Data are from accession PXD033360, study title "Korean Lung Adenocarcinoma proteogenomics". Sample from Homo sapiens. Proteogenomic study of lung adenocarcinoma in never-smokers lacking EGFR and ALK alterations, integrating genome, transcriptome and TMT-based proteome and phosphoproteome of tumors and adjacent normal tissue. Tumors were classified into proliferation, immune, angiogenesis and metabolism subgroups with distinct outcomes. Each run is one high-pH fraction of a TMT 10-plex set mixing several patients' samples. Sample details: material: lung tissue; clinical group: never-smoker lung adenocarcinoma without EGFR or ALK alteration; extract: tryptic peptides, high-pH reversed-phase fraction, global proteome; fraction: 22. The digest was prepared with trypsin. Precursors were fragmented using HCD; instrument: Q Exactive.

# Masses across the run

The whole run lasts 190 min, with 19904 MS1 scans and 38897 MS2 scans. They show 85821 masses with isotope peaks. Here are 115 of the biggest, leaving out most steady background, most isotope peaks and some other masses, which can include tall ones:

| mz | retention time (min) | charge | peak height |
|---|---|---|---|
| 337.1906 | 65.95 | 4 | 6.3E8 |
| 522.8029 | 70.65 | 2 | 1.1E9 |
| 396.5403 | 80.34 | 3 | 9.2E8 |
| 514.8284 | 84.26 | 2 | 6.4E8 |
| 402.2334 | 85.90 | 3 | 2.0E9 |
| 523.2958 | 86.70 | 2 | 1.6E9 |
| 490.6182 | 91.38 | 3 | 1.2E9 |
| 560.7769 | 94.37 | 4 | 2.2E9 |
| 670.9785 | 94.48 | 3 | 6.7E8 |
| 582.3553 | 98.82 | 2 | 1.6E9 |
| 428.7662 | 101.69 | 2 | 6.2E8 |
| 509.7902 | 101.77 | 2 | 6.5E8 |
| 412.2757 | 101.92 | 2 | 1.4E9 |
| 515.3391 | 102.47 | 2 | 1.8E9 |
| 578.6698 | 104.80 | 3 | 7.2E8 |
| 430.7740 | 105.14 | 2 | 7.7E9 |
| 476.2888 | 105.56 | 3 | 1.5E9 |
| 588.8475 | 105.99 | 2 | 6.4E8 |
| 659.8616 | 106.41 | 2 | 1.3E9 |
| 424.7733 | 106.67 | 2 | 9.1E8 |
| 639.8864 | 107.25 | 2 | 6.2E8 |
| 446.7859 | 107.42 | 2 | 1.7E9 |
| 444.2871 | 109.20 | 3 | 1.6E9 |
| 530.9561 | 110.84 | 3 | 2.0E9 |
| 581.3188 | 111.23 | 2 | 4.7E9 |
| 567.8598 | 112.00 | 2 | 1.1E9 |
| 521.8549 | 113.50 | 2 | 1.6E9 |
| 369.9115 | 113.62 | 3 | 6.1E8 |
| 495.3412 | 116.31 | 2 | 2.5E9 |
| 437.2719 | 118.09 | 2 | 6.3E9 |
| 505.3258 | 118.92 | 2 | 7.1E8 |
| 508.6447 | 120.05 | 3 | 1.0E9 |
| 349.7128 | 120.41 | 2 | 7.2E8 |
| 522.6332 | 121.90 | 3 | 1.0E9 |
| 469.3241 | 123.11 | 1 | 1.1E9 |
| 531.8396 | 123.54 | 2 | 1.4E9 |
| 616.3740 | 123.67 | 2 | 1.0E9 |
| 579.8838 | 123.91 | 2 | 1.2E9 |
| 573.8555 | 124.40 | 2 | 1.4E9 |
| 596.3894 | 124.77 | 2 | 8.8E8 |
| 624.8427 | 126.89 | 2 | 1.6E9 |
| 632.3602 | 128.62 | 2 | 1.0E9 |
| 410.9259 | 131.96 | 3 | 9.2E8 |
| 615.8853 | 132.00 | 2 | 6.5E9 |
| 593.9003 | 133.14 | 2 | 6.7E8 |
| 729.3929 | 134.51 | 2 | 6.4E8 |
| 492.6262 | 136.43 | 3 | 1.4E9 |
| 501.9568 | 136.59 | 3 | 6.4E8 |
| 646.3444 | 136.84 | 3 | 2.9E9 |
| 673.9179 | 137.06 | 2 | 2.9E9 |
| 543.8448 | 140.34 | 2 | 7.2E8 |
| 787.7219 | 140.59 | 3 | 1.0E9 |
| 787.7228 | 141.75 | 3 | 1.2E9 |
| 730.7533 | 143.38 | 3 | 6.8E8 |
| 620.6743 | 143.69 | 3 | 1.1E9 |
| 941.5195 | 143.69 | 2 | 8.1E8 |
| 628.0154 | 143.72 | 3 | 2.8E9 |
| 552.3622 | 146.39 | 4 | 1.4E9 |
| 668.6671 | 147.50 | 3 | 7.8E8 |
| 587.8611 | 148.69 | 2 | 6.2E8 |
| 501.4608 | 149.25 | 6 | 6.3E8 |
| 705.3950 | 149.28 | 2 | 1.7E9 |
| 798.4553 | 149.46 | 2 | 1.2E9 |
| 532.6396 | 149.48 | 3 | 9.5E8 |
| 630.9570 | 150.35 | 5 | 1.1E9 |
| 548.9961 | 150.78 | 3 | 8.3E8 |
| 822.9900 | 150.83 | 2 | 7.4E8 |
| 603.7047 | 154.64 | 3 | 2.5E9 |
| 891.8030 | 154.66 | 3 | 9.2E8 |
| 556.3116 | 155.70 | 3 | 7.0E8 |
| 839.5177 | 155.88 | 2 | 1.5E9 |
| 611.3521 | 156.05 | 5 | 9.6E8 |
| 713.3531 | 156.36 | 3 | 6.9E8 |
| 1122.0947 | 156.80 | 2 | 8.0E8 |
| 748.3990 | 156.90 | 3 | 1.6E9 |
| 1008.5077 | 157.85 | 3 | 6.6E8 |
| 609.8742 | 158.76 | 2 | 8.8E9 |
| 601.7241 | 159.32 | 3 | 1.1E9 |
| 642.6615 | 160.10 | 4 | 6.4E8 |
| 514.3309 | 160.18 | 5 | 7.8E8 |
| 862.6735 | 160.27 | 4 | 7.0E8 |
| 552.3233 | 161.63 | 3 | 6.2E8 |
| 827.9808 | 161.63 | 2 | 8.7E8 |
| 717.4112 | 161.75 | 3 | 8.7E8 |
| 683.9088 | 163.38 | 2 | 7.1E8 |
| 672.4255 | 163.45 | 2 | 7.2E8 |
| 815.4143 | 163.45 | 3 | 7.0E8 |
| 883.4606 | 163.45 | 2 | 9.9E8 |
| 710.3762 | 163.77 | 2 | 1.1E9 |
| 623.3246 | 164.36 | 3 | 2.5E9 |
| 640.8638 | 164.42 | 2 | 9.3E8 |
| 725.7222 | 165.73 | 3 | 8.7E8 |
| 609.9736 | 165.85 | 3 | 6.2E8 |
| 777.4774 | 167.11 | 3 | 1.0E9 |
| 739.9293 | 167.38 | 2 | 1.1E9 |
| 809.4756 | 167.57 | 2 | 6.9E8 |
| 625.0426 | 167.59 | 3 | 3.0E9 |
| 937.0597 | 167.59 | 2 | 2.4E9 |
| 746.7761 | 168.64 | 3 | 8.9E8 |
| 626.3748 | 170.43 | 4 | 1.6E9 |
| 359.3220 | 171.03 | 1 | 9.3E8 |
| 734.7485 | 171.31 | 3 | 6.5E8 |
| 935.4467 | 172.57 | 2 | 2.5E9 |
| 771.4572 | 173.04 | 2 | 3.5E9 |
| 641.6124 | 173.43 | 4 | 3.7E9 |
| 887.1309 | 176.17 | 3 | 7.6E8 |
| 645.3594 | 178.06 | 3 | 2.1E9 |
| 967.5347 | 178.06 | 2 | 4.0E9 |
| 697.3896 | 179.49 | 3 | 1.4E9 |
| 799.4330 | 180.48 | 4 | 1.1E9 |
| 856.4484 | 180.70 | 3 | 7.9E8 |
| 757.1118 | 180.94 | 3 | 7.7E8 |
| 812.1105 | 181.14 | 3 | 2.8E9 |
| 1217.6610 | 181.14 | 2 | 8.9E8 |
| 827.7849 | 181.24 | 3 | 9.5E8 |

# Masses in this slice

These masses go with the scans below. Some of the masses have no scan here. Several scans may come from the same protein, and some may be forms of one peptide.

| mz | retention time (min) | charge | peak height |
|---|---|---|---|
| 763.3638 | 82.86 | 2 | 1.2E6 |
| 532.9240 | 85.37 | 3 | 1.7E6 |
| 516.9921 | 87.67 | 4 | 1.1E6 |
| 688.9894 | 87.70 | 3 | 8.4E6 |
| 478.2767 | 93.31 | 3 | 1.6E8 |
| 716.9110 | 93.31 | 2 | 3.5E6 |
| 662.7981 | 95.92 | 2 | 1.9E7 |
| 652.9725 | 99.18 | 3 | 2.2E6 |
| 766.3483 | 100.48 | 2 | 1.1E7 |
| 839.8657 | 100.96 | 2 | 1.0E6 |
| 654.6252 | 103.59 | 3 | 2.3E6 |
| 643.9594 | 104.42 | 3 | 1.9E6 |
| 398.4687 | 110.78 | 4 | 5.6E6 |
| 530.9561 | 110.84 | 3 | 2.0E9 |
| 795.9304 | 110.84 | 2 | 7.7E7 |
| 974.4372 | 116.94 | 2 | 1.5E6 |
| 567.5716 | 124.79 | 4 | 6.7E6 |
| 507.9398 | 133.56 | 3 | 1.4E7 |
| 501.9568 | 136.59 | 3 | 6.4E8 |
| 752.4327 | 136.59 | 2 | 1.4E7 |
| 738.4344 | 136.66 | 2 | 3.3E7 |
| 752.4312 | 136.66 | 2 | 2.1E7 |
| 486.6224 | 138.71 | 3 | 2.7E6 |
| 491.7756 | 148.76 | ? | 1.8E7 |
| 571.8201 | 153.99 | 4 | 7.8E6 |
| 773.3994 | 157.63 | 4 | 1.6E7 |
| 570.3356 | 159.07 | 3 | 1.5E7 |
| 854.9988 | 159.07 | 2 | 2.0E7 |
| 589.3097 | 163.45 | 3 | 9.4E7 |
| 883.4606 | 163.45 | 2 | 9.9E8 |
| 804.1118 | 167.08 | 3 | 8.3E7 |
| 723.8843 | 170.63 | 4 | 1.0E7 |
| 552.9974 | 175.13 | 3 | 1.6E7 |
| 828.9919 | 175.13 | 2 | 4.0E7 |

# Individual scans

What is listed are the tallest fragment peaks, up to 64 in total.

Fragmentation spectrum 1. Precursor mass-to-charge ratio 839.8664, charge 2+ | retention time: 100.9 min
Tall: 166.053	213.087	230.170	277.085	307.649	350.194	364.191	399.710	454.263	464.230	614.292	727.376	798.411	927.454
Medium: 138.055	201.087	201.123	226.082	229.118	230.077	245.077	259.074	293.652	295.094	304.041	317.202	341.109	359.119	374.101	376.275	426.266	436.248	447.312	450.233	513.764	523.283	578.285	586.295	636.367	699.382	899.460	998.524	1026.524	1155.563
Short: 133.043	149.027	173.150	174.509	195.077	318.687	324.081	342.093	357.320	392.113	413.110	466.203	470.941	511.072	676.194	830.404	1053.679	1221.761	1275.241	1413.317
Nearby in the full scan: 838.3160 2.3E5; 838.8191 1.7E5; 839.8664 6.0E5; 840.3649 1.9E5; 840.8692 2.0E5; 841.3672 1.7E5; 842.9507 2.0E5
Peak identities: 166.053 y1 | 295.094 y2 | 317.202 b1 | 454.263 b2 | 614.292 b3 | 727.376 b4 | 798.411 b5 | 927.454 b6 | 464.230 b6++ | 1026.524 b7 | 513.764 b7++ | 1155.563 b8 | 578.285 b8++ | 277.085 y2-H2O | 392.113 y3-H2O | 436.248 b2-H2O | 426.266 a2 | 586.295 a3 | 699.382 a4 | 899.460 a6 | 998.524 a7 | 201.087 int(AE) | 201.123 int(EV-CO) | 229.118 int(EV) | 230.077 int(ND) | 245.077 int(DE) | 341.109 int(END-H2O) | 359.119 int(END) | 133.043 C(cam) immonium | 230.170 tag ion
Matches:
* (tmt)-SHC(cam)IAEVENDEM(ox) (confidence 0.99)
Source protein: Albumin (ALB, P02768)

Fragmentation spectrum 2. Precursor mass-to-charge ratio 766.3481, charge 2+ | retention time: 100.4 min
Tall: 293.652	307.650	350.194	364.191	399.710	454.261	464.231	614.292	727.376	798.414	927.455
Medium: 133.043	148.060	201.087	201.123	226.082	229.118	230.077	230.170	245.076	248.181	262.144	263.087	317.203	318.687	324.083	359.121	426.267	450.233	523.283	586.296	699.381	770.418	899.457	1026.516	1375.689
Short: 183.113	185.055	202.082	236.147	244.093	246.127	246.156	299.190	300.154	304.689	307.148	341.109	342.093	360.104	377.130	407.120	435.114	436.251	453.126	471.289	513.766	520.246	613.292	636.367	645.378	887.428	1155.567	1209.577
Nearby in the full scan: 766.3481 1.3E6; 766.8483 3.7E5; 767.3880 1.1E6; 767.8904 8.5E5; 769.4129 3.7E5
Against scan 1, this peptide measures about 147.04 Da lighter. Shared peaks include scan 1's b3, b4, b5, b6, b6++, b7, b7++ and b8. Moved by the same mass: scan 1's y2 to 148.060 (y1 here).
Peak identities: 148.060 y1 | 263.087 y2 | 377.130 y3 | 317.203 b1 | 454.261 b2 | 614.292 b3 | 727.376 b4 | 798.414 b5 | 399.710 b5++ | 927.455 b6 | 464.231 b6++ | 1026.516 b7 | 513.766 b7++ | 1155.567 b8 | 245.076 y2-H2O | 359.121 y3-H2O | 360.104 y3-NH3 | 436.251 b2-H2O | 426.267 a2 | 586.296 a3 | 699.381 a4 | 770.418 a5 | 899.457 a6 | 201.087 int(AE) | 201.123 int(EV-CO) | 202.082 int(ND-CO) | 226.082 int(EN-H2O) | 229.118 int(EV) | 230.077 int(ND) | 244.093 int(EN) | 300.154 int(AEV) | 133.043 C(cam) immonium | 230.170 tag ion
Matches:
* (tmt)-SHC(cam)IAEVENDE (confidence 0.99)
Source protein: Albumin (ALB, P02768)

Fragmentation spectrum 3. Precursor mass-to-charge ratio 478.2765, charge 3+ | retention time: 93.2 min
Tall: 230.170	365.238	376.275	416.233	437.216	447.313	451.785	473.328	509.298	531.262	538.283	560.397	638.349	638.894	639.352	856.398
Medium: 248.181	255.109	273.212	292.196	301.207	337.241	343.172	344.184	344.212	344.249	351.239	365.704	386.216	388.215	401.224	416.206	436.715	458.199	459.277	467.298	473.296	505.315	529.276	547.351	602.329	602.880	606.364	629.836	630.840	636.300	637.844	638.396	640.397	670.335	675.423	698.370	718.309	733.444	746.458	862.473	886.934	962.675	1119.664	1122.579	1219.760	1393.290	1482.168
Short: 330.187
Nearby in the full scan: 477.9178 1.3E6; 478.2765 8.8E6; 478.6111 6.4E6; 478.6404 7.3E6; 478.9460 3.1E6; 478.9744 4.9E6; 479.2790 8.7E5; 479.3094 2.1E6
Peak identities: 376.275 y1 | 447.313 y2 | 560.397 y3 | 675.423 y4 | 746.458 y5 | 451.785 y6++ | 509.298 y7++ | 301.207 b1 | 416.233 b2 | 531.262 b3 | 344.184 b4++ | 437.216 b6++ | 529.276 b8++ | 670.335 b4-NH3 | 856.398 b6-NH3 | 273.212 a1 | 343.172 int(DRA) | 458.199 int(DDRA) | 230.170 tag ion
Matches:
* (tmt)-ADDRADLAK(tmt) (confidence 0.99)
Source protein: Albumin (ALB, P02768)

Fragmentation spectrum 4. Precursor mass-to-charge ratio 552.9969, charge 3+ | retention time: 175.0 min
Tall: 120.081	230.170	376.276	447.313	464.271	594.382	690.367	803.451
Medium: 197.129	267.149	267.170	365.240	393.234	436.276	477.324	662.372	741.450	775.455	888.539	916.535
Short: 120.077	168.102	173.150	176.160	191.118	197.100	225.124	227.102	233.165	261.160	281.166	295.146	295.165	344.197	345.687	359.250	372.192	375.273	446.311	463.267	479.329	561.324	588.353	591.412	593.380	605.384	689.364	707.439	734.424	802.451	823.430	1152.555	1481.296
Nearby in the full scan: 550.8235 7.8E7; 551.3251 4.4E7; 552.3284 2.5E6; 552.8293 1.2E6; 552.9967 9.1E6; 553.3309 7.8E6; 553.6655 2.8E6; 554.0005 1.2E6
Peak identities: 376.276 y1 | 447.313 y2 | 594.382 y3 | 741.450 y4 | 393.234 b1 | 464.271 b2 | 561.324 b3 | 690.367 b4 | 803.451 b5 | 916.535 b6 | 359.250 y1-NH3 | 588.353 y8-H2O++ | 365.240 a1 | 436.276 a2 | 662.372 a4 | 775.455 a5 | 888.539 a6 | 227.102 int(PE) | 233.165 int(LF-CO) | 261.160 int(LF) | 267.149 int(FF-CO) | 295.146 int(FF) | 120.081 F immonium | 230.170 tag ion
Matches:
* (tmt)-YAPELLFFAK(tmt) (confidence 0.99)
Source protein: Albumin (ALB, P02768)

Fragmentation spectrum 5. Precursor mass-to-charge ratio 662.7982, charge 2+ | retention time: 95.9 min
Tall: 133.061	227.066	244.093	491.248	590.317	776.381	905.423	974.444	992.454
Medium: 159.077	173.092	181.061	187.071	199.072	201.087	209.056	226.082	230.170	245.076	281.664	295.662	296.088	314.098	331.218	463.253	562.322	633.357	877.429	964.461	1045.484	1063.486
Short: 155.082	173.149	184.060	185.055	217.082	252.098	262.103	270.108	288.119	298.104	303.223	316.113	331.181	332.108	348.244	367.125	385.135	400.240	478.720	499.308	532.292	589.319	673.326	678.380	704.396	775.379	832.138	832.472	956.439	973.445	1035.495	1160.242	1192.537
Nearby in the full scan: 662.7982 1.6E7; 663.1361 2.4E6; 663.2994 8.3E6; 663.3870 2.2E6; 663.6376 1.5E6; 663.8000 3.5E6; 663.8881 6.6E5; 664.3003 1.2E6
Peak identities: 133.061 y1 | 262.103 y2 | 331.218 b1 | 491.248 b2 | 590.317 b3 | 776.381 b5 | 905.423 b6 | 992.454 b7 | 1063.486 b8 | 1192.537 b9 | 244.093 y2-H2O | 245.076 y2-NH3 | 316.113 y3-NH3 | 974.444 b7-H2O | 1045.484 b8-H2O | 303.223 a1 | 463.253 a2 | 562.322 a3 | 877.429 a6 | 964.461 a7 | 1035.495 a8 | 159.077 int(SA) | 173.092 int(AE-CO) | 187.071 int(AD) | 199.072 int(ES-H2O) | 201.087 int(AE) | 217.082 int(ES) | 270.108 int(ESA-H2O) | 288.119 int(ESA) | 314.098 int(DES-H2O) | 332.108 int(DES) | 230.170 tag ion
Matches:
* (tmt)-TC(cam)VADESAEN (confidence 0.99)
Source protein: Albumin (ALB, P02768)

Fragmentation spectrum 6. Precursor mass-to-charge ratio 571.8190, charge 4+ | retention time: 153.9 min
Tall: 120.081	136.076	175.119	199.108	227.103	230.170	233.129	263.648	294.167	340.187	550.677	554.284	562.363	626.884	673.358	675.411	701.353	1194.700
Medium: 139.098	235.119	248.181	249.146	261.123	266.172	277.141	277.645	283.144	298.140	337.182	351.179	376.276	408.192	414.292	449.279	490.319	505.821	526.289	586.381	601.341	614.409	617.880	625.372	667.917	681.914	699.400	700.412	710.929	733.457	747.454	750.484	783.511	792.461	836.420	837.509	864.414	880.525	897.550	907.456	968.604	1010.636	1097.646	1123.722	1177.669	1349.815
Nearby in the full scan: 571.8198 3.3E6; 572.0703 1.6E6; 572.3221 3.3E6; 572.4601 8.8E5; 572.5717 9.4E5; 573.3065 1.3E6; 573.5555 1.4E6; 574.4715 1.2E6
Peak identities: 175.119 y1 | 750.484 y4 | 897.550 y5 | 449.279 y5++ | 1010.636 y6 | 505.821 y6++ | 1123.722 y7 | 562.363 y7++ | 626.884 y8++ | 1349.815 y9 | 675.411 y9++ | 710.929 y10++ | 792.461 y11++ | 294.167 b2 | 554.284 b4 | 277.645 b4++ | 701.353 b5 | 351.179 b5++ | 864.414 b6 | 733.457 y4-NH3 | 880.525 y5-NH3 | 617.880 y8-H2O++ | 277.141 b2-NH3 | 266.172 a2 | 526.289 a4 | 673.358 a5 | 836.420 a6 | 199.108 int(PE-CO) | 227.103 int(PE) | 233.129 int(PY-CO) | 235.119 int(HP) | 261.123 int(PY) | 298.140 int(APE) | 340.187 int(PEL) | 408.192 int(PYF) | 120.081 F immonium | 136.076 Y immonium | 230.170 tag ion
Matches:
* RHPYFYAPELLFFAK(tmt)R (confidence 0.99)
Source protein: Albumin (ALB, P02768)

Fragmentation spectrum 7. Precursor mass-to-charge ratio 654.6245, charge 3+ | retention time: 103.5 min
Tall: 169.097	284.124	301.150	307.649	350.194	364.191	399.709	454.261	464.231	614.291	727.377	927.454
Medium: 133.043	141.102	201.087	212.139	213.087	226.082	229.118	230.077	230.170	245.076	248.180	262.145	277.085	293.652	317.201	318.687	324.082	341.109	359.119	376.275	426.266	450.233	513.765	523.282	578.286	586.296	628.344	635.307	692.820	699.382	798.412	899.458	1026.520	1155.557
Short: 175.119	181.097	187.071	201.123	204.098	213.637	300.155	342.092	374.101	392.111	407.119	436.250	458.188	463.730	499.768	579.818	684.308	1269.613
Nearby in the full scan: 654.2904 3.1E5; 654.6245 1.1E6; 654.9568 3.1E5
Compared with scan 1, the neutral mass is about 283.13 Da heavier. The peaks in common include that scan's b4, b5, b6, b6++, b7, b7++, b8 and b8++.
Peak identities: 317.201 b1 | 454.261 b2 | 614.291 b3 | 307.649 b3++ | 727.377 b4 | 364.191 b4++ | 798.412 b5 | 399.709 b5++ | 927.454 b6 | 464.231 b6++ | 1026.520 b7 | 513.765 b7++ | 1155.557 b8 | 578.286 b8++ | 1269.613 b9 | 635.307 b9++ | 692.820 b10++ | 187.071 y2-H2O | 284.124 y3-H2O | 436.250 b2-H2O | 684.308 b10-NH3++ | 426.266 a2 | 586.296 a3 | 699.382 a4 | 899.458 a6 | 141.102 int(PA-CO) | 169.097 int(PA) | 201.087 int(AE) | 201.123 int(EV-CO) | 229.118 int(EV) | 230.077 int(ND) | 245.076 int(DE) | 277.085 int(EM(ox)) | 300.155 int(AEV) | 341.109 int(END-H2O) | 359.119 int(END) | 374.101 int(DEM(ox)-H2O) | 392.111 int(DEM(ox)) | 458.188 int(VEND) | 133.043 C(cam) immonium | 230.170 tag ion
Matches:
* (tmt)-SHC(cam)IAEVENDEM(ox)PAD (confidence 0.85)
* (tmt)-SHC(cam)IAEVENDEMP(ox)AD (confidence 0.05)
Localization is not certain.
Source protein: Albumin (ALB, P02768)

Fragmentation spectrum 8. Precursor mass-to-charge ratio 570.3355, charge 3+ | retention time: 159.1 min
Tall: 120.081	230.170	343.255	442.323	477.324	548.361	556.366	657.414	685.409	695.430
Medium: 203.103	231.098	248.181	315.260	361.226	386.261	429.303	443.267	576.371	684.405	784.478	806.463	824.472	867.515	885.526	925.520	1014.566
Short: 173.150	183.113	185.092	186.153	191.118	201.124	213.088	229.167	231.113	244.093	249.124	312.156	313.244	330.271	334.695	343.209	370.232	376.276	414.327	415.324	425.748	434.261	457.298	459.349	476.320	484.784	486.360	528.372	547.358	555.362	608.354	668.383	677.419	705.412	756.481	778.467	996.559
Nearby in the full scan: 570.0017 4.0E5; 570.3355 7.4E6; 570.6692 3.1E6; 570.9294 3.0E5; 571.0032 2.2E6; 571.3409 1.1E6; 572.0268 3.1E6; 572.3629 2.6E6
Peak identities: 477.324 y2 | 548.361 y3 | 695.430 y4 | 824.472 y5 | 925.520 y6 | 343.255 b1 | 442.323 b2 | 556.366 b3 | 685.409 b4 | 784.478 b5 | 885.526 b6 | 1014.566 b7 | 677.419 y4-H2O | 806.463 y5-H2O | 668.383 b4-NH3 | 867.515 b6-H2O | 996.559 b7-H2O | 315.260 a1 | 414.327 a2 | 528.372 a3 | 657.414 a4 | 756.481 a5 | 183.113 int(VT-H2O) | 201.124 int(VT) | 203.103 int(TE-CO) | 213.088 int(TE-H2O) | 231.098 int(TE) | 244.093 int(NE) | 429.303 int(AK(tmt)) | 576.371 int(FAK(tmt)) | 705.412 int(EFAK(tmt)) | 120.081 F immonium | 230.170 tag ion
Matches:
* (tmt)-LVNEVTEFAK(tmt)T (confidence 0.99)
Source protein: Albumin (ALB, P02768)

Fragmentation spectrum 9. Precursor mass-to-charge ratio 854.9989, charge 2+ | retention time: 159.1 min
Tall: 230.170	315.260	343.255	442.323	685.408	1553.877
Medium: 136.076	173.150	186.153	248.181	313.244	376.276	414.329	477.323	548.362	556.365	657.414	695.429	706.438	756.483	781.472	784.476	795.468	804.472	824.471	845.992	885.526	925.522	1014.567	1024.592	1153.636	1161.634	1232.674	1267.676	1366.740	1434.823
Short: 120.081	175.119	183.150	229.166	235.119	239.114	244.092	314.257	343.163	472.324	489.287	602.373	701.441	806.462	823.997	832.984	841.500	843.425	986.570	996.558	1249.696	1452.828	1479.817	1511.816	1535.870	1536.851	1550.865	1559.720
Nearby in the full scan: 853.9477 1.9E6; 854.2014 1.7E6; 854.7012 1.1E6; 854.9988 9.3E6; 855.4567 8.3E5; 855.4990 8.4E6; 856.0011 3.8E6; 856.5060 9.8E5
The same neutral mass as scan 8, at another charge and at about the same time. Shared peaks include scan 8's b5, b6, b7, y2, y3, y4, y5 and y6.
Peak identities: 477.323 y2 | 548.362 y3 | 695.429 y4 | 824.471 y5 | 925.522 y6 | 1024.592 y7 | 1153.636 y8 | 1267.676 y9 | 1366.740 y10 | 343.255 b1 | 442.323 b2 | 556.365 b3 | 685.408 b4 | 784.476 b5 | 885.526 b6 | 1014.567 b7 | 1161.634 b8 | 1232.674 b9 | 795.468 b10++ | 806.462 y5-H2O | 996.558 b7-H2O | 315.260 a1 | 414.329 a2 | 657.414 a4 | 756.483 a5 | 986.570 a7 | 845.992 parent-H2O++ | 244.092 int(NE) | 343.163 int(VNE) | 120.081 F immonium | 230.170 tag ion
Matches:
* (tmt)-LVNEVTEFAK(tmt)T (confidence 0.99)
Source protein: Albumin (ALB, P02768)

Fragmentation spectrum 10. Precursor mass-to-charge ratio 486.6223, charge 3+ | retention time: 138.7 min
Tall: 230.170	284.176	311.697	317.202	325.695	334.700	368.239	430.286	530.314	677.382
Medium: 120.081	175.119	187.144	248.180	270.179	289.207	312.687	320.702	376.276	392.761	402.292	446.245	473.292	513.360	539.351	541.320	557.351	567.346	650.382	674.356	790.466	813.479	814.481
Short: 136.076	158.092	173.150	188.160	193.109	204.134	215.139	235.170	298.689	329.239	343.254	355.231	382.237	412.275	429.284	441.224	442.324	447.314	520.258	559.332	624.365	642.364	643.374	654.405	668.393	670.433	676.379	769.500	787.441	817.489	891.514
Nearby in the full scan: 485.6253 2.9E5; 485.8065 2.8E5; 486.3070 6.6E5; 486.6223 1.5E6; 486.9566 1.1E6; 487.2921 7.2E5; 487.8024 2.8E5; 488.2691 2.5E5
Peak identities: 376.276 y1 | 473.292 y2 | 530.314 y3 | 677.382 y4 | 790.466 y5 | 891.514 y6 | 317.202 b1 | 430.286 b2 | 567.346 b3 | 284.176 b3++ | 668.393 b4 | 334.700 b4++ | 412.275 b2-H2O | 650.382 b4-H2O | 325.695 b4-H2O++ | 382.237 b5-H2O++ | 289.207 a1 | 402.292 a2 | 539.351 a3 | 187.144 int(TL-CO) | 215.139 int(TL) | 120.081 F immonium | 230.170 tag ion
Matches:
* (tmt)-SLHTLFGD(-h2o)K(tmt) (confidence 0.90)
Source protein: Albumin (ALB, P02768)

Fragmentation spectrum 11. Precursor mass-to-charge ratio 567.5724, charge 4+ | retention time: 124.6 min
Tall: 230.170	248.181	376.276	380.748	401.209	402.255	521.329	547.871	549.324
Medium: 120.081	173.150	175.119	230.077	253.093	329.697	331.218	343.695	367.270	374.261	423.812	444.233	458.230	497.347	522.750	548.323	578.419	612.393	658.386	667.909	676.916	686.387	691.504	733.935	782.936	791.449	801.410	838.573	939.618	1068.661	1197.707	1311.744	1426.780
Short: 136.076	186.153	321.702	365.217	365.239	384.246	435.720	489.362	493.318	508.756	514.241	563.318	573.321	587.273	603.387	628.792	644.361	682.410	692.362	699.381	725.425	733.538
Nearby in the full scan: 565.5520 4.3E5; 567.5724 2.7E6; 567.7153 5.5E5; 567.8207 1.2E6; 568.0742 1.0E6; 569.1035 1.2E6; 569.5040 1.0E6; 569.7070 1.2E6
Peak identities: 376.276 y1 | 733.538 y2 | 367.270 y2++ | 423.812 y3++ | 497.347 y4++ | 547.871 y5++ | 612.393 y6++ | 676.916 y7++ | 733.935 y8++ | 791.449 y9++ | 331.218 b1 | 402.255 b2 | 549.324 b3 | 686.387 b4 | 343.695 b4++ | 801.410 b5 | 401.209 b5++ | 458.230 b6++ | 522.750 b7++ | 587.273 b8++ | 603.387 y6-H2O++ | 667.909 y7-H2O++ | 725.425 y8-NH3++ | 782.936 y9-NH3++ | 384.246 b2-H2O | 514.241 b7-NH3++ | 628.792 b9-H2O++ | 374.261 a2 | 521.329 a3 | 658.386 a4 | 563.318 parent-NH3++++ | 230.077 int(DN) | 253.093 int(HD) | 120.081 F immonium | 230.170 tag ion
Matches:
* (tmt)-TAFHDNEETFLK(tmt)K(tmt) (confidence 0.99)
Source protein: Albumin (ALB, P02768)

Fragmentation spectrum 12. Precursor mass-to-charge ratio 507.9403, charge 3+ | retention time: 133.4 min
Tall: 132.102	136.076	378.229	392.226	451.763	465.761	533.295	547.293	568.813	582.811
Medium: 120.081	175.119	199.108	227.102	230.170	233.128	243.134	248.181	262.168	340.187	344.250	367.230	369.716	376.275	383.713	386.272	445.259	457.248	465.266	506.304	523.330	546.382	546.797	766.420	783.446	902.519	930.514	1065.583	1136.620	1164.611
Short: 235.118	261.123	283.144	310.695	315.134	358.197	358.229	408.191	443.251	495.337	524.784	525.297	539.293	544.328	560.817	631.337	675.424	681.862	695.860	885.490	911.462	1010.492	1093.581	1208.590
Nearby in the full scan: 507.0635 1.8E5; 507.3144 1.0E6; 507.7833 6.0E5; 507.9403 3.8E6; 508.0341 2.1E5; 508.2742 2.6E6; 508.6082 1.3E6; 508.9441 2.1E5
Peak identities: 132.102 y1 | 358.197 y3 | 386.272 b1 | 523.330 b2 | 262.168 b2++ | 310.695 b3++ | 783.446 b4 | 392.226 b4++ | 930.514 b5 | 465.761 b5++ | 1093.581 b6 | 547.293 b6++ | 1164.611 b7 | 582.811 b7++ | 631.337 b8++ | 695.860 b9++ | 243.134 y2-H2O | 340.187 y3-H2O | 506.304 b2-NH3 | 766.420 b4-NH3 | 383.713 b4-NH3++ | 457.248 b5-NH3++ | 495.337 a2 | 902.519 a5 | 1065.583 a6 | 1136.620 a7 | 199.108 int(PE-CO) | 227.102 int(PE) | 233.128 int(PY-CO) | 235.118 int(HP) | 261.123 int(PY) | 408.191 int(PYF) | 120.081 F immonium | 136.076 Y immonium | 230.170 tag ion
Matches:
* (tmt)-RHPYFYAPEL (confidence 0.99)
Source protein: Albumin (ALB, P02768)

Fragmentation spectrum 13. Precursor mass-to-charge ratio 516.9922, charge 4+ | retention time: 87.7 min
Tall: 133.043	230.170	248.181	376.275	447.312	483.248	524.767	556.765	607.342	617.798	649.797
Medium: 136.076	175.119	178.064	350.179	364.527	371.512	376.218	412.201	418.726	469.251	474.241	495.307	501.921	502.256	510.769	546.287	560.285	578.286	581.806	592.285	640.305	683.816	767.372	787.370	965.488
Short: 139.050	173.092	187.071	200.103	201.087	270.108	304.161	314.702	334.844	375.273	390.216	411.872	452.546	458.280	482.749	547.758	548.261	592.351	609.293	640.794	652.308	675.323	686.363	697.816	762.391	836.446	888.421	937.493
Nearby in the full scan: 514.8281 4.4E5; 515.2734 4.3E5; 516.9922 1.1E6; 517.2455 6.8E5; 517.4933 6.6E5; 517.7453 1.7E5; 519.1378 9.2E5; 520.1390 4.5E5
Peak identities: 376.275 y1 | 447.312 y2 | 607.342 y3 | 767.372 y4 | 390.216 b4++ | 836.446 b5 | 418.726 b5++ | 965.488 b6 | 483.248 b6++ | 556.765 b7++ | 592.285 b8++ | 649.797 b9++ | 762.391 b4-NH3 | 474.241 b6-H2O++ | 547.758 b7-H2O++ | 640.794 b9-H2O++ | 937.493 a6 | 187.071 int(GE) | 133.043 C(cam) immonium | 136.076 Y immonium | 230.170 tag ion | 548.261 b7-H2O++ iso1
Matches:
* (tmt)-RETYGEM(ox)ADC(cam)C(cam)AK(tmt) (confidence 0.99)
Source protein: Albumin (ALB, P02768)

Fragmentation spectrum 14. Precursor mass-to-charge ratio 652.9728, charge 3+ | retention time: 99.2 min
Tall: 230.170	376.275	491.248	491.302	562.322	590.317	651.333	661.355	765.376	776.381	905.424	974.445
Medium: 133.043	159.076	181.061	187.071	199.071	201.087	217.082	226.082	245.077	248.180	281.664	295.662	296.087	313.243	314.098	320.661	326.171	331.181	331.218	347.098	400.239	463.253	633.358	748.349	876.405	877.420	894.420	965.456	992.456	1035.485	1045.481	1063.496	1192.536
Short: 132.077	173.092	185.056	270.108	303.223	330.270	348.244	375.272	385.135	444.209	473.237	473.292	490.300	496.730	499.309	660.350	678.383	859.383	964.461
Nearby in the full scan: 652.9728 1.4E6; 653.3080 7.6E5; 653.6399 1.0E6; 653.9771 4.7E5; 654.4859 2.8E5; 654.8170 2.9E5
Compared with scan 5, this peptide measures about 632.31 Da heavier. The peaks in common include that scan's b1, b2, b3, b5, b6, b7, b8 and b9. Moved by the same mass: scan 5's y1 to 765.376 (y4 here), y2 to 894.420 (y5 here).
Peak identities: 376.275 y1 | 491.302 y2 | 651.333 y3 | 326.171 y3++ | 765.376 y4 | 894.420 y5 | 965.456 y6 | 331.218 b1 | 491.248 b2 | 590.317 b3 | 661.355 b4 | 776.381 b5 | 905.424 b6 | 992.456 b7 | 1063.496 b8 | 1192.536 b9 | 473.292 y2-H2O | 748.349 y4-NH3 | 876.405 y5-H2O | 473.237 b2-H2O | 974.445 b7-H2O | 1045.481 b8-H2O | 303.223 a1 | 463.253 a2 | 562.322 a3 | 633.358 a4 | 964.461 a7 | 159.076 int(SA) | 173.092 int(AE-CO) | 187.071 int(AD) | 199.071 int(ES-H2O) | 201.087 int(AE) | 217.082 int(ES) | 245.077 int(DE) | 133.043 C(cam) immonium | 230.170 tag ion
Matches:
* (tmt)-TC(cam)VADESAENC(cam)DK(tmt) (confidence 0.99)
Source protein: Albumin (ALB, P02768)

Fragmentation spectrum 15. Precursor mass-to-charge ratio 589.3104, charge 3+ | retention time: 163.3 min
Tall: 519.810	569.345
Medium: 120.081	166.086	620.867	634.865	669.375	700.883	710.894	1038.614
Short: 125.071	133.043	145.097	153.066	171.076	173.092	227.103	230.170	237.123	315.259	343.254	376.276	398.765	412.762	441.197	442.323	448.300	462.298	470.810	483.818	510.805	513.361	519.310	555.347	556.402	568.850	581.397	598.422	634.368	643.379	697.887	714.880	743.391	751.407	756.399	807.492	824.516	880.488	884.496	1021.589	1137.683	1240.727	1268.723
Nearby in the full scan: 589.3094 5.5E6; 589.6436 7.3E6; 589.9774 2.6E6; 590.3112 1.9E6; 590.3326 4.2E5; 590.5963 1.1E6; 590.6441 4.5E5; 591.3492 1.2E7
Peak identities: 166.086 y1 | 237.123 y2 | 343.254 b1 | 442.323 b2 | 598.422 b3 | 824.516 b5 | 412.762 b5++ | 462.298 b6++ | 1038.614 b7 | 519.810 b7++ | 1137.683 b8 | 569.345 b8++ | 1268.723 b9 | 634.865 b9++ | 714.880 b10++ | 581.397 b3-NH3 | 807.492 b5-NH3 | 1021.589 b7-NH3 | 510.805 b7-H2O++ | 756.399 b11-H2O++ | 315.259 a1 | 1240.727 a9 | 145.097 int(TA-CO) | 173.092 int(TA) | 227.103 int(PE) | 441.197 int(PEVD) | 120.081 F immonium | 133.043 C(cam) immonium | 230.170 tag ion
Matches:
* (tmt)-LVRPEVDVMC(cam)TAF (confidence 0.99)
Source protein: Albumin (ALB, P02768)

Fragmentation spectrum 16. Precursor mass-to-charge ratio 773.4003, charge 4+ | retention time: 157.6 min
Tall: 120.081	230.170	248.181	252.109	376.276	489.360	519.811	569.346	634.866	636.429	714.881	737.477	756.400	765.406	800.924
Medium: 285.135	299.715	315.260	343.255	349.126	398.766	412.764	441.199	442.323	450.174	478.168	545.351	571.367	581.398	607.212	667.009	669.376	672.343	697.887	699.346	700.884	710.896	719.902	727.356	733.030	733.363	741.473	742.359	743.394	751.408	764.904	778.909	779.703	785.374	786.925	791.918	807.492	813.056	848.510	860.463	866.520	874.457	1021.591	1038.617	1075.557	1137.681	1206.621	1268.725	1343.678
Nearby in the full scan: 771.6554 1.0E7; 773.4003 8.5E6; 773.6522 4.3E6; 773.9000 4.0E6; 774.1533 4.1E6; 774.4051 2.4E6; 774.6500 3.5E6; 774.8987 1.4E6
Relative to scan 15, the neutral mass is about 1324.66 Da heavier. The peaks in common include that scan's b5++, b7, b7++, b8, b8++, b9, b9++ and b10++.
Peak identities: 376.276 y1 | 489.360 y2 | 636.429 y3 | 737.477 y4 | 866.520 y5 | 1206.621 y8 | 1343.678 y9 | 672.343 y9++ | 343.255 b1 | 442.323 b2 | 299.715 b3++ | 412.764 b5++ | 1038.617 b7 | 519.811 b7++ | 1137.681 b8 | 569.346 b8++ | 1268.725 b9 | 634.866 b9++ | 714.881 b10++ | 765.406 b11++ | 800.924 b12++ | 874.457 b13++ | 699.346 b16+++ | 742.359 b17+++ | 785.374 b18+++ | 848.510 y5-H2O | 581.398 b3-NH3 | 807.492 b5-NH3 | 1021.591 b7-NH3 | 756.400 b11-H2O++ | 791.918 b12-H2O++ | 315.260 a1 | 285.135 int(FH) | 349.126 int(HD(-h2o)N) | 441.199 int(PEVD) | 478.168 int(HD(-h2o)NE) | 120.081 F immonium | 230.170 tag ion
Matches:
* (tmt)-LVRPEVDVMC(cam)TAFHD(-h2o)NEETFLK(tmt) (confidence 0.60)
* (tmt)-LVRPEVDVMC(cam)TAFHDNE(-h2o)ETFLK(tmt) (confidence 0.25)
Localization is not certain.
Source protein: Albumin (ALB, P02768)

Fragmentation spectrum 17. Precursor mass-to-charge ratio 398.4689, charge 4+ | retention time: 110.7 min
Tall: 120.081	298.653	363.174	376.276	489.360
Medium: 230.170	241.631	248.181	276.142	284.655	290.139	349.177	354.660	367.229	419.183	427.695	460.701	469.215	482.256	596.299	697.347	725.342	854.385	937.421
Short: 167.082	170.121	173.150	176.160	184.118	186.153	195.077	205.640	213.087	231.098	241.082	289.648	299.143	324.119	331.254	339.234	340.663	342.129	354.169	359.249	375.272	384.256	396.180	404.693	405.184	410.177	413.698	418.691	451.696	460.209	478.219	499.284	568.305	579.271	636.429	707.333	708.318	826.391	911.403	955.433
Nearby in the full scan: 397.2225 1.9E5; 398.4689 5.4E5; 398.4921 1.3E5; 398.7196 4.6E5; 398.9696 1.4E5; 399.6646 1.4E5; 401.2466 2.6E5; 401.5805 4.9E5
Peak identities: 376.276 y1 | 489.360 y2 | 636.429 y3 | 367.229 b1 | 184.118 b1++ | 482.256 b2 | 241.631 b2++ | 596.299 b3 | 298.653 b3++ | 725.342 b4 | 363.174 b4++ | 854.385 b5 | 427.695 b5++ | 955.433 b6 | 478.219 b6++ | 359.249 y1-NH3 | 579.271 b3-NH3 | 289.648 b3-H2O++ | 290.139 b3-NH3++ | 707.333 b4-H2O | 708.318 b4-NH3 | 354.169 b4-H2O++ | 354.660 b4-NH3++ | 418.691 b5-H2O++ | 419.183 b5-NH3++ | 937.421 b6-H2O | 469.215 b6-H2O++ | 339.234 a1 | 568.305 a3 | 697.347 a4 | 826.391 a5 | 213.087 int(ET-H2O) | 231.098 int(ET) | 120.081 F immonium | 230.170 tag ion
Matches:
* (tmt)-HDNEETFLK(tmt) (confidence 0.99)
Source protein: Albumin (ALB, P02768)

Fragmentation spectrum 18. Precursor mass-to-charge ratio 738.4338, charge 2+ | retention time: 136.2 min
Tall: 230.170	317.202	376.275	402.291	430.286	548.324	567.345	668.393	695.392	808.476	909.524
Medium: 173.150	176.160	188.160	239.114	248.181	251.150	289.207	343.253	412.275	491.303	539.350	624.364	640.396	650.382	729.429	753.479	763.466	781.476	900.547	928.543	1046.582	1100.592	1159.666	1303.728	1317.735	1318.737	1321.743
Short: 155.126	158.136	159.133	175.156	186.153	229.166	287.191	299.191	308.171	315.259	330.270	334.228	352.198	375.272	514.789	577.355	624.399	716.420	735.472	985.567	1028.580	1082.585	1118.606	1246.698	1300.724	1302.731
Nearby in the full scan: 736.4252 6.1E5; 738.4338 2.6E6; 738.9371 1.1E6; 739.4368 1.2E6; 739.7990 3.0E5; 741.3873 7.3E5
Against scan 10, the neutral mass is about 18.01 Da heavier. Shared peaks include scan 10's b1, b2, b3, b4 and y1. Shifted by that mass: that scan's y2 to 491.303, y3 to 548.324, y4 to 695.392, y5 to 808.476, y6 to 909.524.
Peak identities: 376.275 y1 | 491.303 y2 | 548.324 y3 | 695.392 y4 | 808.476 y5 | 909.524 y6 | 1046.582 y7 | 1159.666 y8 | 317.202 b1 | 430.286 b2 | 567.345 b3 | 668.393 b4 | 781.476 b5 | 928.543 b6 | 985.567 b7 | 1100.592 b8 | 1028.580 y7-H2O | 514.789 y7-H2O++ | 412.275 b2-H2O | 650.382 b4-H2O | 763.466 b5-H2O | 1082.585 b8-H2O | 289.207 a1 | 402.291 a2 | 539.350 a3 | 640.396 a4 | 753.479 a5 | 900.547 a6 | 729.429 parent-H2O++ | 239.114 int(HT) | 251.150 int(LH) | 352.198 int(LHT) | 230.170 tag ion
Matches:
* (tmt)-SLHTLFGDK(tmt) (confidence 0.99)
Source protein: Albumin (ALB, P02768)

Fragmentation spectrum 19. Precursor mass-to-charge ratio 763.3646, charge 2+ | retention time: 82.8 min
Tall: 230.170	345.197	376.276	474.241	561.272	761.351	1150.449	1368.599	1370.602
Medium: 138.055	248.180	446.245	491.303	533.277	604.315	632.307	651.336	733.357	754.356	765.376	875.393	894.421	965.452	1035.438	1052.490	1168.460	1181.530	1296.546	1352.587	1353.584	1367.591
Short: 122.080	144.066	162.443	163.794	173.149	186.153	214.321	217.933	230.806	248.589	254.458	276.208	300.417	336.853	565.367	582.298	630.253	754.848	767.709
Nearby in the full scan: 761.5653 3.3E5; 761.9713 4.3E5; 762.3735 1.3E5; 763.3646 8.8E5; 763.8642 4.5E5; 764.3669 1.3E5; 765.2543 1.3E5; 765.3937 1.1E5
Against scan 14, the neutral mass is about 431.18 Da lighter. The peaks in common include that scan's y1, y2, y3, y4, y5 and y6. Shifted by that mass: that scan's b5 to 345.197 (b1 here), b6 to 474.241 (b2 here), b7 to 561.272 (b3 here), b8 to 632.307 (b4 here), b9 to 761.351 (b5 here).
Peak identities: 376.276 y1 | 491.303 y2 | 651.336 y3 | 765.376 y4 | 894.421 y5 | 965.452 y6 | 1052.490 y7 | 1181.530 y8 | 345.197 b1 | 474.241 b2 | 561.272 b3 | 632.307 b4 | 761.351 b5 | 875.393 b6 | 1150.449 b8 | 446.245 a2 | 533.277 a3 | 604.315 a4 | 733.357 a5 | 754.356 parent-H2O++ | 754.848 parent-NH3++ | 230.170 tag ion
Matches:
* (tmt)-DESAENC(cam)DK(tmt) (confidence 0.99)
Source protein: Albumin (ALB, P02768)

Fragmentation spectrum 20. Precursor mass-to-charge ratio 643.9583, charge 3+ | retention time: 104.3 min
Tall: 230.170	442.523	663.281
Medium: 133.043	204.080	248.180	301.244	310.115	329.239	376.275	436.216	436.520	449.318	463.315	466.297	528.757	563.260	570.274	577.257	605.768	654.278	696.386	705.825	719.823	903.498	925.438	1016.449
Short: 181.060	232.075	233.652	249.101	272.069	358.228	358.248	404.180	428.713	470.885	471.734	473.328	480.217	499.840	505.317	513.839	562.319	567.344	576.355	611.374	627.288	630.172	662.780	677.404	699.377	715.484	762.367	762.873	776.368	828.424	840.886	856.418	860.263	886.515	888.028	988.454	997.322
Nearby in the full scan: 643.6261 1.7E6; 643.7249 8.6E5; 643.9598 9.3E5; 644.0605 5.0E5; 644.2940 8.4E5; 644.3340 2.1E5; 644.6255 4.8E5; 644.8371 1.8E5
Peak identities: 329.239 b1 | 466.297 b2 | 233.652 b2++ | 567.344 b3 | 696.386 b4 | 856.418 b5 | 428.713 b5++ | 1016.449 b6 | 577.257 b7++ | 605.768 b8++ | 663.281 b9++ | 719.823 b10++ | 776.368 b11++ | 840.886 b12++ | 232.075 y2-H2O | 654.278 b9-H2O++ | 301.244 a1 | 828.424 a5 | 988.454 a6 | 310.115 int(HGD) | 133.043 C(cam) immonium | 230.170 tag ion
Matches:
* (tmt)-VHTEC(cam)C(cam)HGDLLEC(cam)A (confidence 0.90)
Source protein: Albumin (ALB, P02768)

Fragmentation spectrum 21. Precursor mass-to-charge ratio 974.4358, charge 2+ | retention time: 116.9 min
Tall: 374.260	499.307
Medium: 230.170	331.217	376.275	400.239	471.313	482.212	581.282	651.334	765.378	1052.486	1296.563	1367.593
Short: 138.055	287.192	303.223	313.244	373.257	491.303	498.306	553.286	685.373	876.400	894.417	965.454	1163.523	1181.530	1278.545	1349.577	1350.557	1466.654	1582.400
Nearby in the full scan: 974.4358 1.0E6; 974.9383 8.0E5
Compared with scan 14, this peptide measures about 9.04 Da lighter. The peaks in common include scan 14's b1, y1, y2, y3, y4, y5 and y6. Moved by the same mass: scan 14's b2 to 482.212, b3 to 581.282.
Peak identities: 376.275 y1 | 491.303 y2 | 651.334 y3 | 765.378 y4 | 894.417 y5 | 965.454 y6 | 1052.486 y7 | 1181.530 y8 | 1296.563 y9 | 1367.593 y10 | 1466.654 y11 | 331.217 b1 | 482.212 b2 | 581.282 b3 | 876.400 y5-H2O | 1163.523 y8-H2O | 1278.545 y9-H2O | 1349.577 y10-H2O | 1350.557 y10-NH3 | 303.223 a1 | 553.286 a3 | 230.170 tag ion
Matches:
* (tmt)-TC(triox)VADESAENC(cam)DK(tmt) (confidence 0.90)
Source protein: Albumin (ALB, P02768)

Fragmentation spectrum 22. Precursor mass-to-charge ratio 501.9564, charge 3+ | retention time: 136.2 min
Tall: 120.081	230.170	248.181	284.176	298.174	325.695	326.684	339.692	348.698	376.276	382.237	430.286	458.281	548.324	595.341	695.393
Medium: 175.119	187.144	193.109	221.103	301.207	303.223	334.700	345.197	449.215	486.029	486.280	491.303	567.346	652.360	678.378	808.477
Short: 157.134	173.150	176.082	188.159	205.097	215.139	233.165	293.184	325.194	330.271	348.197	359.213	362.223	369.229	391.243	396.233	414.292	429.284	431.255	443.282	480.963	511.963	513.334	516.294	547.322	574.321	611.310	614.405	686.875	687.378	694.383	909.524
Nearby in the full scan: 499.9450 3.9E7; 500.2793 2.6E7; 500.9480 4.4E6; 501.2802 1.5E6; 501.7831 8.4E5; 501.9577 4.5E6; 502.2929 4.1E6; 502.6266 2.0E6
Relative to scan 18, this peptide measures about 27.99 Da heavier. The peaks in common include that scan's y1, y2, y3, y4, y5 and y6. Moved by the same mass: scan 18's b1 to 345.197, b2 to 458.281, b3 to 595.341.
Peak identities: 376.276 y1 | 491.303 y2 | 548.324 y3 | 695.393 y4 | 348.197 y4++ | 808.477 y5 | 909.524 y6 | 345.197 b1 | 458.281 b2 | 595.341 b3 | 298.174 b3++ | 348.698 b4++ | 678.378 b4-H2O | 339.692 b4-H2O++ | 396.233 b5-H2O++ | 430.286 a2 | 567.346 a3 | 187.144 int(TL-CO) | 205.097 int(FG) | 215.139 int(TL) | 120.081 F immonium | 230.170 tag ion
Matches:
* (tmt)-S(fo)LHTLFGDK(tmt) (confidence 0.90)
Source protein: Albumin (ALB, P02768)

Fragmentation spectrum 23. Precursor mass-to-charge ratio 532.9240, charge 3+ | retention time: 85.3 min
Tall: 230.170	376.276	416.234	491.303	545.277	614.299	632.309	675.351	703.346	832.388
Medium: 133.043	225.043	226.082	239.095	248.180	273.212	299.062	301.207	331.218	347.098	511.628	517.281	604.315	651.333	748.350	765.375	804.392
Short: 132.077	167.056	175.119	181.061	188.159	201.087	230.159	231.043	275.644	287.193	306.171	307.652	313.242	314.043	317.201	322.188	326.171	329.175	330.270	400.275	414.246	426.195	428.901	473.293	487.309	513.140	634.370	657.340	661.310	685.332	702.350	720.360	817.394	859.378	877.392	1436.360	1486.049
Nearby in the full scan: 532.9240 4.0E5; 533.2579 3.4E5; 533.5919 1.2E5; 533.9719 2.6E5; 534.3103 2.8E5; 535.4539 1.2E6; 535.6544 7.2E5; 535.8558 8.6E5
Relative to scan 19, the neutral mass is about 71.04 Da heavier. The peaks in common include that scan's y1, y2, y3 and y4. Moved by the same mass: scan 19's b1 to 416.234 (b2 here), b2 to 545.277 (b3 here), b3 to 632.309 (b4 here), b4 to 703.346 (b5 here), b5 to 832.388 (b6 here).
Peak identities: 376.276 y1 | 491.303 y2 | 651.333 y3 | 326.171 y3++ | 765.375 y4 | 301.207 b1 | 416.234 b2 | 545.277 b3 | 632.309 b4 | 703.346 b5 | 832.388 b6 | 473.293 y2-H2O | 748.350 y4-NH3 | 877.392 y5-NH3 | 614.299 b4-H2O | 685.332 b5-H2O | 273.212 a1 | 517.281 a3 | 604.315 a4 | 675.351 a5 | 804.392 a6 | 201.087 int(AE) | 133.043 C(cam) immonium | 230.170 tag ion
Matches:
* (tmt)-ADESAENC(cam)DK(tmt) (confidence 0.99)
Source protein: Albumin (ALB, P02768)

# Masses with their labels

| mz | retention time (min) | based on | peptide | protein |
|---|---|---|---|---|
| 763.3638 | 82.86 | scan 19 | (tmt)-DESAENC(cam)DK(tmt) | ALB |
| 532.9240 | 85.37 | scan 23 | (tmt)-ADESAENC(cam)DK(tmt) | ALB |
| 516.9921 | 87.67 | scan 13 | (tmt)-RETYGEM(ox)ADC(cam)C(cam)AK(tmt) | ALB |
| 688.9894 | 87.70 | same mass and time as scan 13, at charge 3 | (tmt)-RETYGEM(ox)ADC(cam)C(cam)AK(tmt) | ALB |
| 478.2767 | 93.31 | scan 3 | (tmt)-ADDRADLAK(tmt) | ALB |
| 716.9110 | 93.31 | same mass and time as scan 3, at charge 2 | (tmt)-ADDRADLAK(tmt) | ALB |
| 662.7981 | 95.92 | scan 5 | (tmt)-TC(cam)VADESAEN | ALB |
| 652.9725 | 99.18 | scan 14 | (tmt)-TC(cam)VADESAENC(cam)DK(tmt) | ALB |
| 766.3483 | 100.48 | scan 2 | (tmt)-SHC(cam)IAEVENDE | ALB |
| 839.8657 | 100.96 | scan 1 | (tmt)-SHC(cam)IAEVENDEM(ox) | ALB |
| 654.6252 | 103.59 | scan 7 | (tmt)-SHC(cam)IAEVENDEM(ox)PAD (site uncertain) | ALB |
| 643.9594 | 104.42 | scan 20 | (tmt)-VHTEC(cam)C(cam)HGDLLEC(cam)A | ALB |
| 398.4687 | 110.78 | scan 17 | (tmt)-HDNEETFLK(tmt) | ALB |
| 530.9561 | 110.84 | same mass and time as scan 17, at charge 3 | (tmt)-HDNEETFLK(tmt) | ALB |
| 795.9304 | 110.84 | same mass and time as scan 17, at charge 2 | (tmt)-HDNEETFLK(tmt) | ALB |
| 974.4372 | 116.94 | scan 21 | (tmt)-TC(triox)VADESAENC(cam)DK(tmt) | ALB |
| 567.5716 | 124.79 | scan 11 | (tmt)-TAFHDNEETFLK(tmt)K(tmt) | ALB |
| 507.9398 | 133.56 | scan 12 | (tmt)-RHPYFYAPEL | ALB |
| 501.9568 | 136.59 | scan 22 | (tmt)-S(fo)LHTLFGDK(tmt) | ALB |
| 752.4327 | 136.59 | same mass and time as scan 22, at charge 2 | (tmt)-S(fo)LHTLFGDK(tmt) | ALB |
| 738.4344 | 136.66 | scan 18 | (tmt)-SLHTLFGDK(tmt) | ALB |
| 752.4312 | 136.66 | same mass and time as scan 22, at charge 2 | (tmt)-S(fo)LHTLFGDK(tmt) | ALB |
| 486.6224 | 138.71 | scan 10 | (tmt)-SLHTLFGD(-h2o)K(tmt) | ALB |
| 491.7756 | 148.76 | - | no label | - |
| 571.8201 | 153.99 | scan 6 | RHPYFYAPELLFFAK(tmt)R | ALB |
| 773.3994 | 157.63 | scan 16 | (tmt)-LVRPEVDVMC(cam)TAFHD(-h2o)NEETFLK(tmt) (site uncertain) | ALB |
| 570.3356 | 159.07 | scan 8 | (tmt)-LVNEVTEFAK(tmt)T | ALB |
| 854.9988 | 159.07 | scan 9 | (tmt)-LVNEVTEFAK(tmt)T | ALB |
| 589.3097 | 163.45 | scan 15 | (tmt)-LVRPEVDVMC(cam)TAF | ALB |
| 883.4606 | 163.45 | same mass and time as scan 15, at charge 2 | (tmt)-LVRPEVDVMC(cam)TAF | ALB |
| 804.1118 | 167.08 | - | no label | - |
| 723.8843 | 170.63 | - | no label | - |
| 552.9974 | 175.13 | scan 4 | (tmt)-YAPELLFFAK(tmt) | ALB |
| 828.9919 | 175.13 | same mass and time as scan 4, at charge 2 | (tmt)-YAPELLFFAK(tmt) | ALB |

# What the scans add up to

- Scans 1, 2, 3, 4, 5, 6, 7, 8, 9, 10, 11, 12, 13, 14, 15, 16, 17, 18, 19, 20, 21, 22 and 23: 19 peptides of Albumin (ALB, P02768). These scans cover residues 66-97, 105-117, 139-161, 169-184, 265-286 and 311-325 of its 609 residues.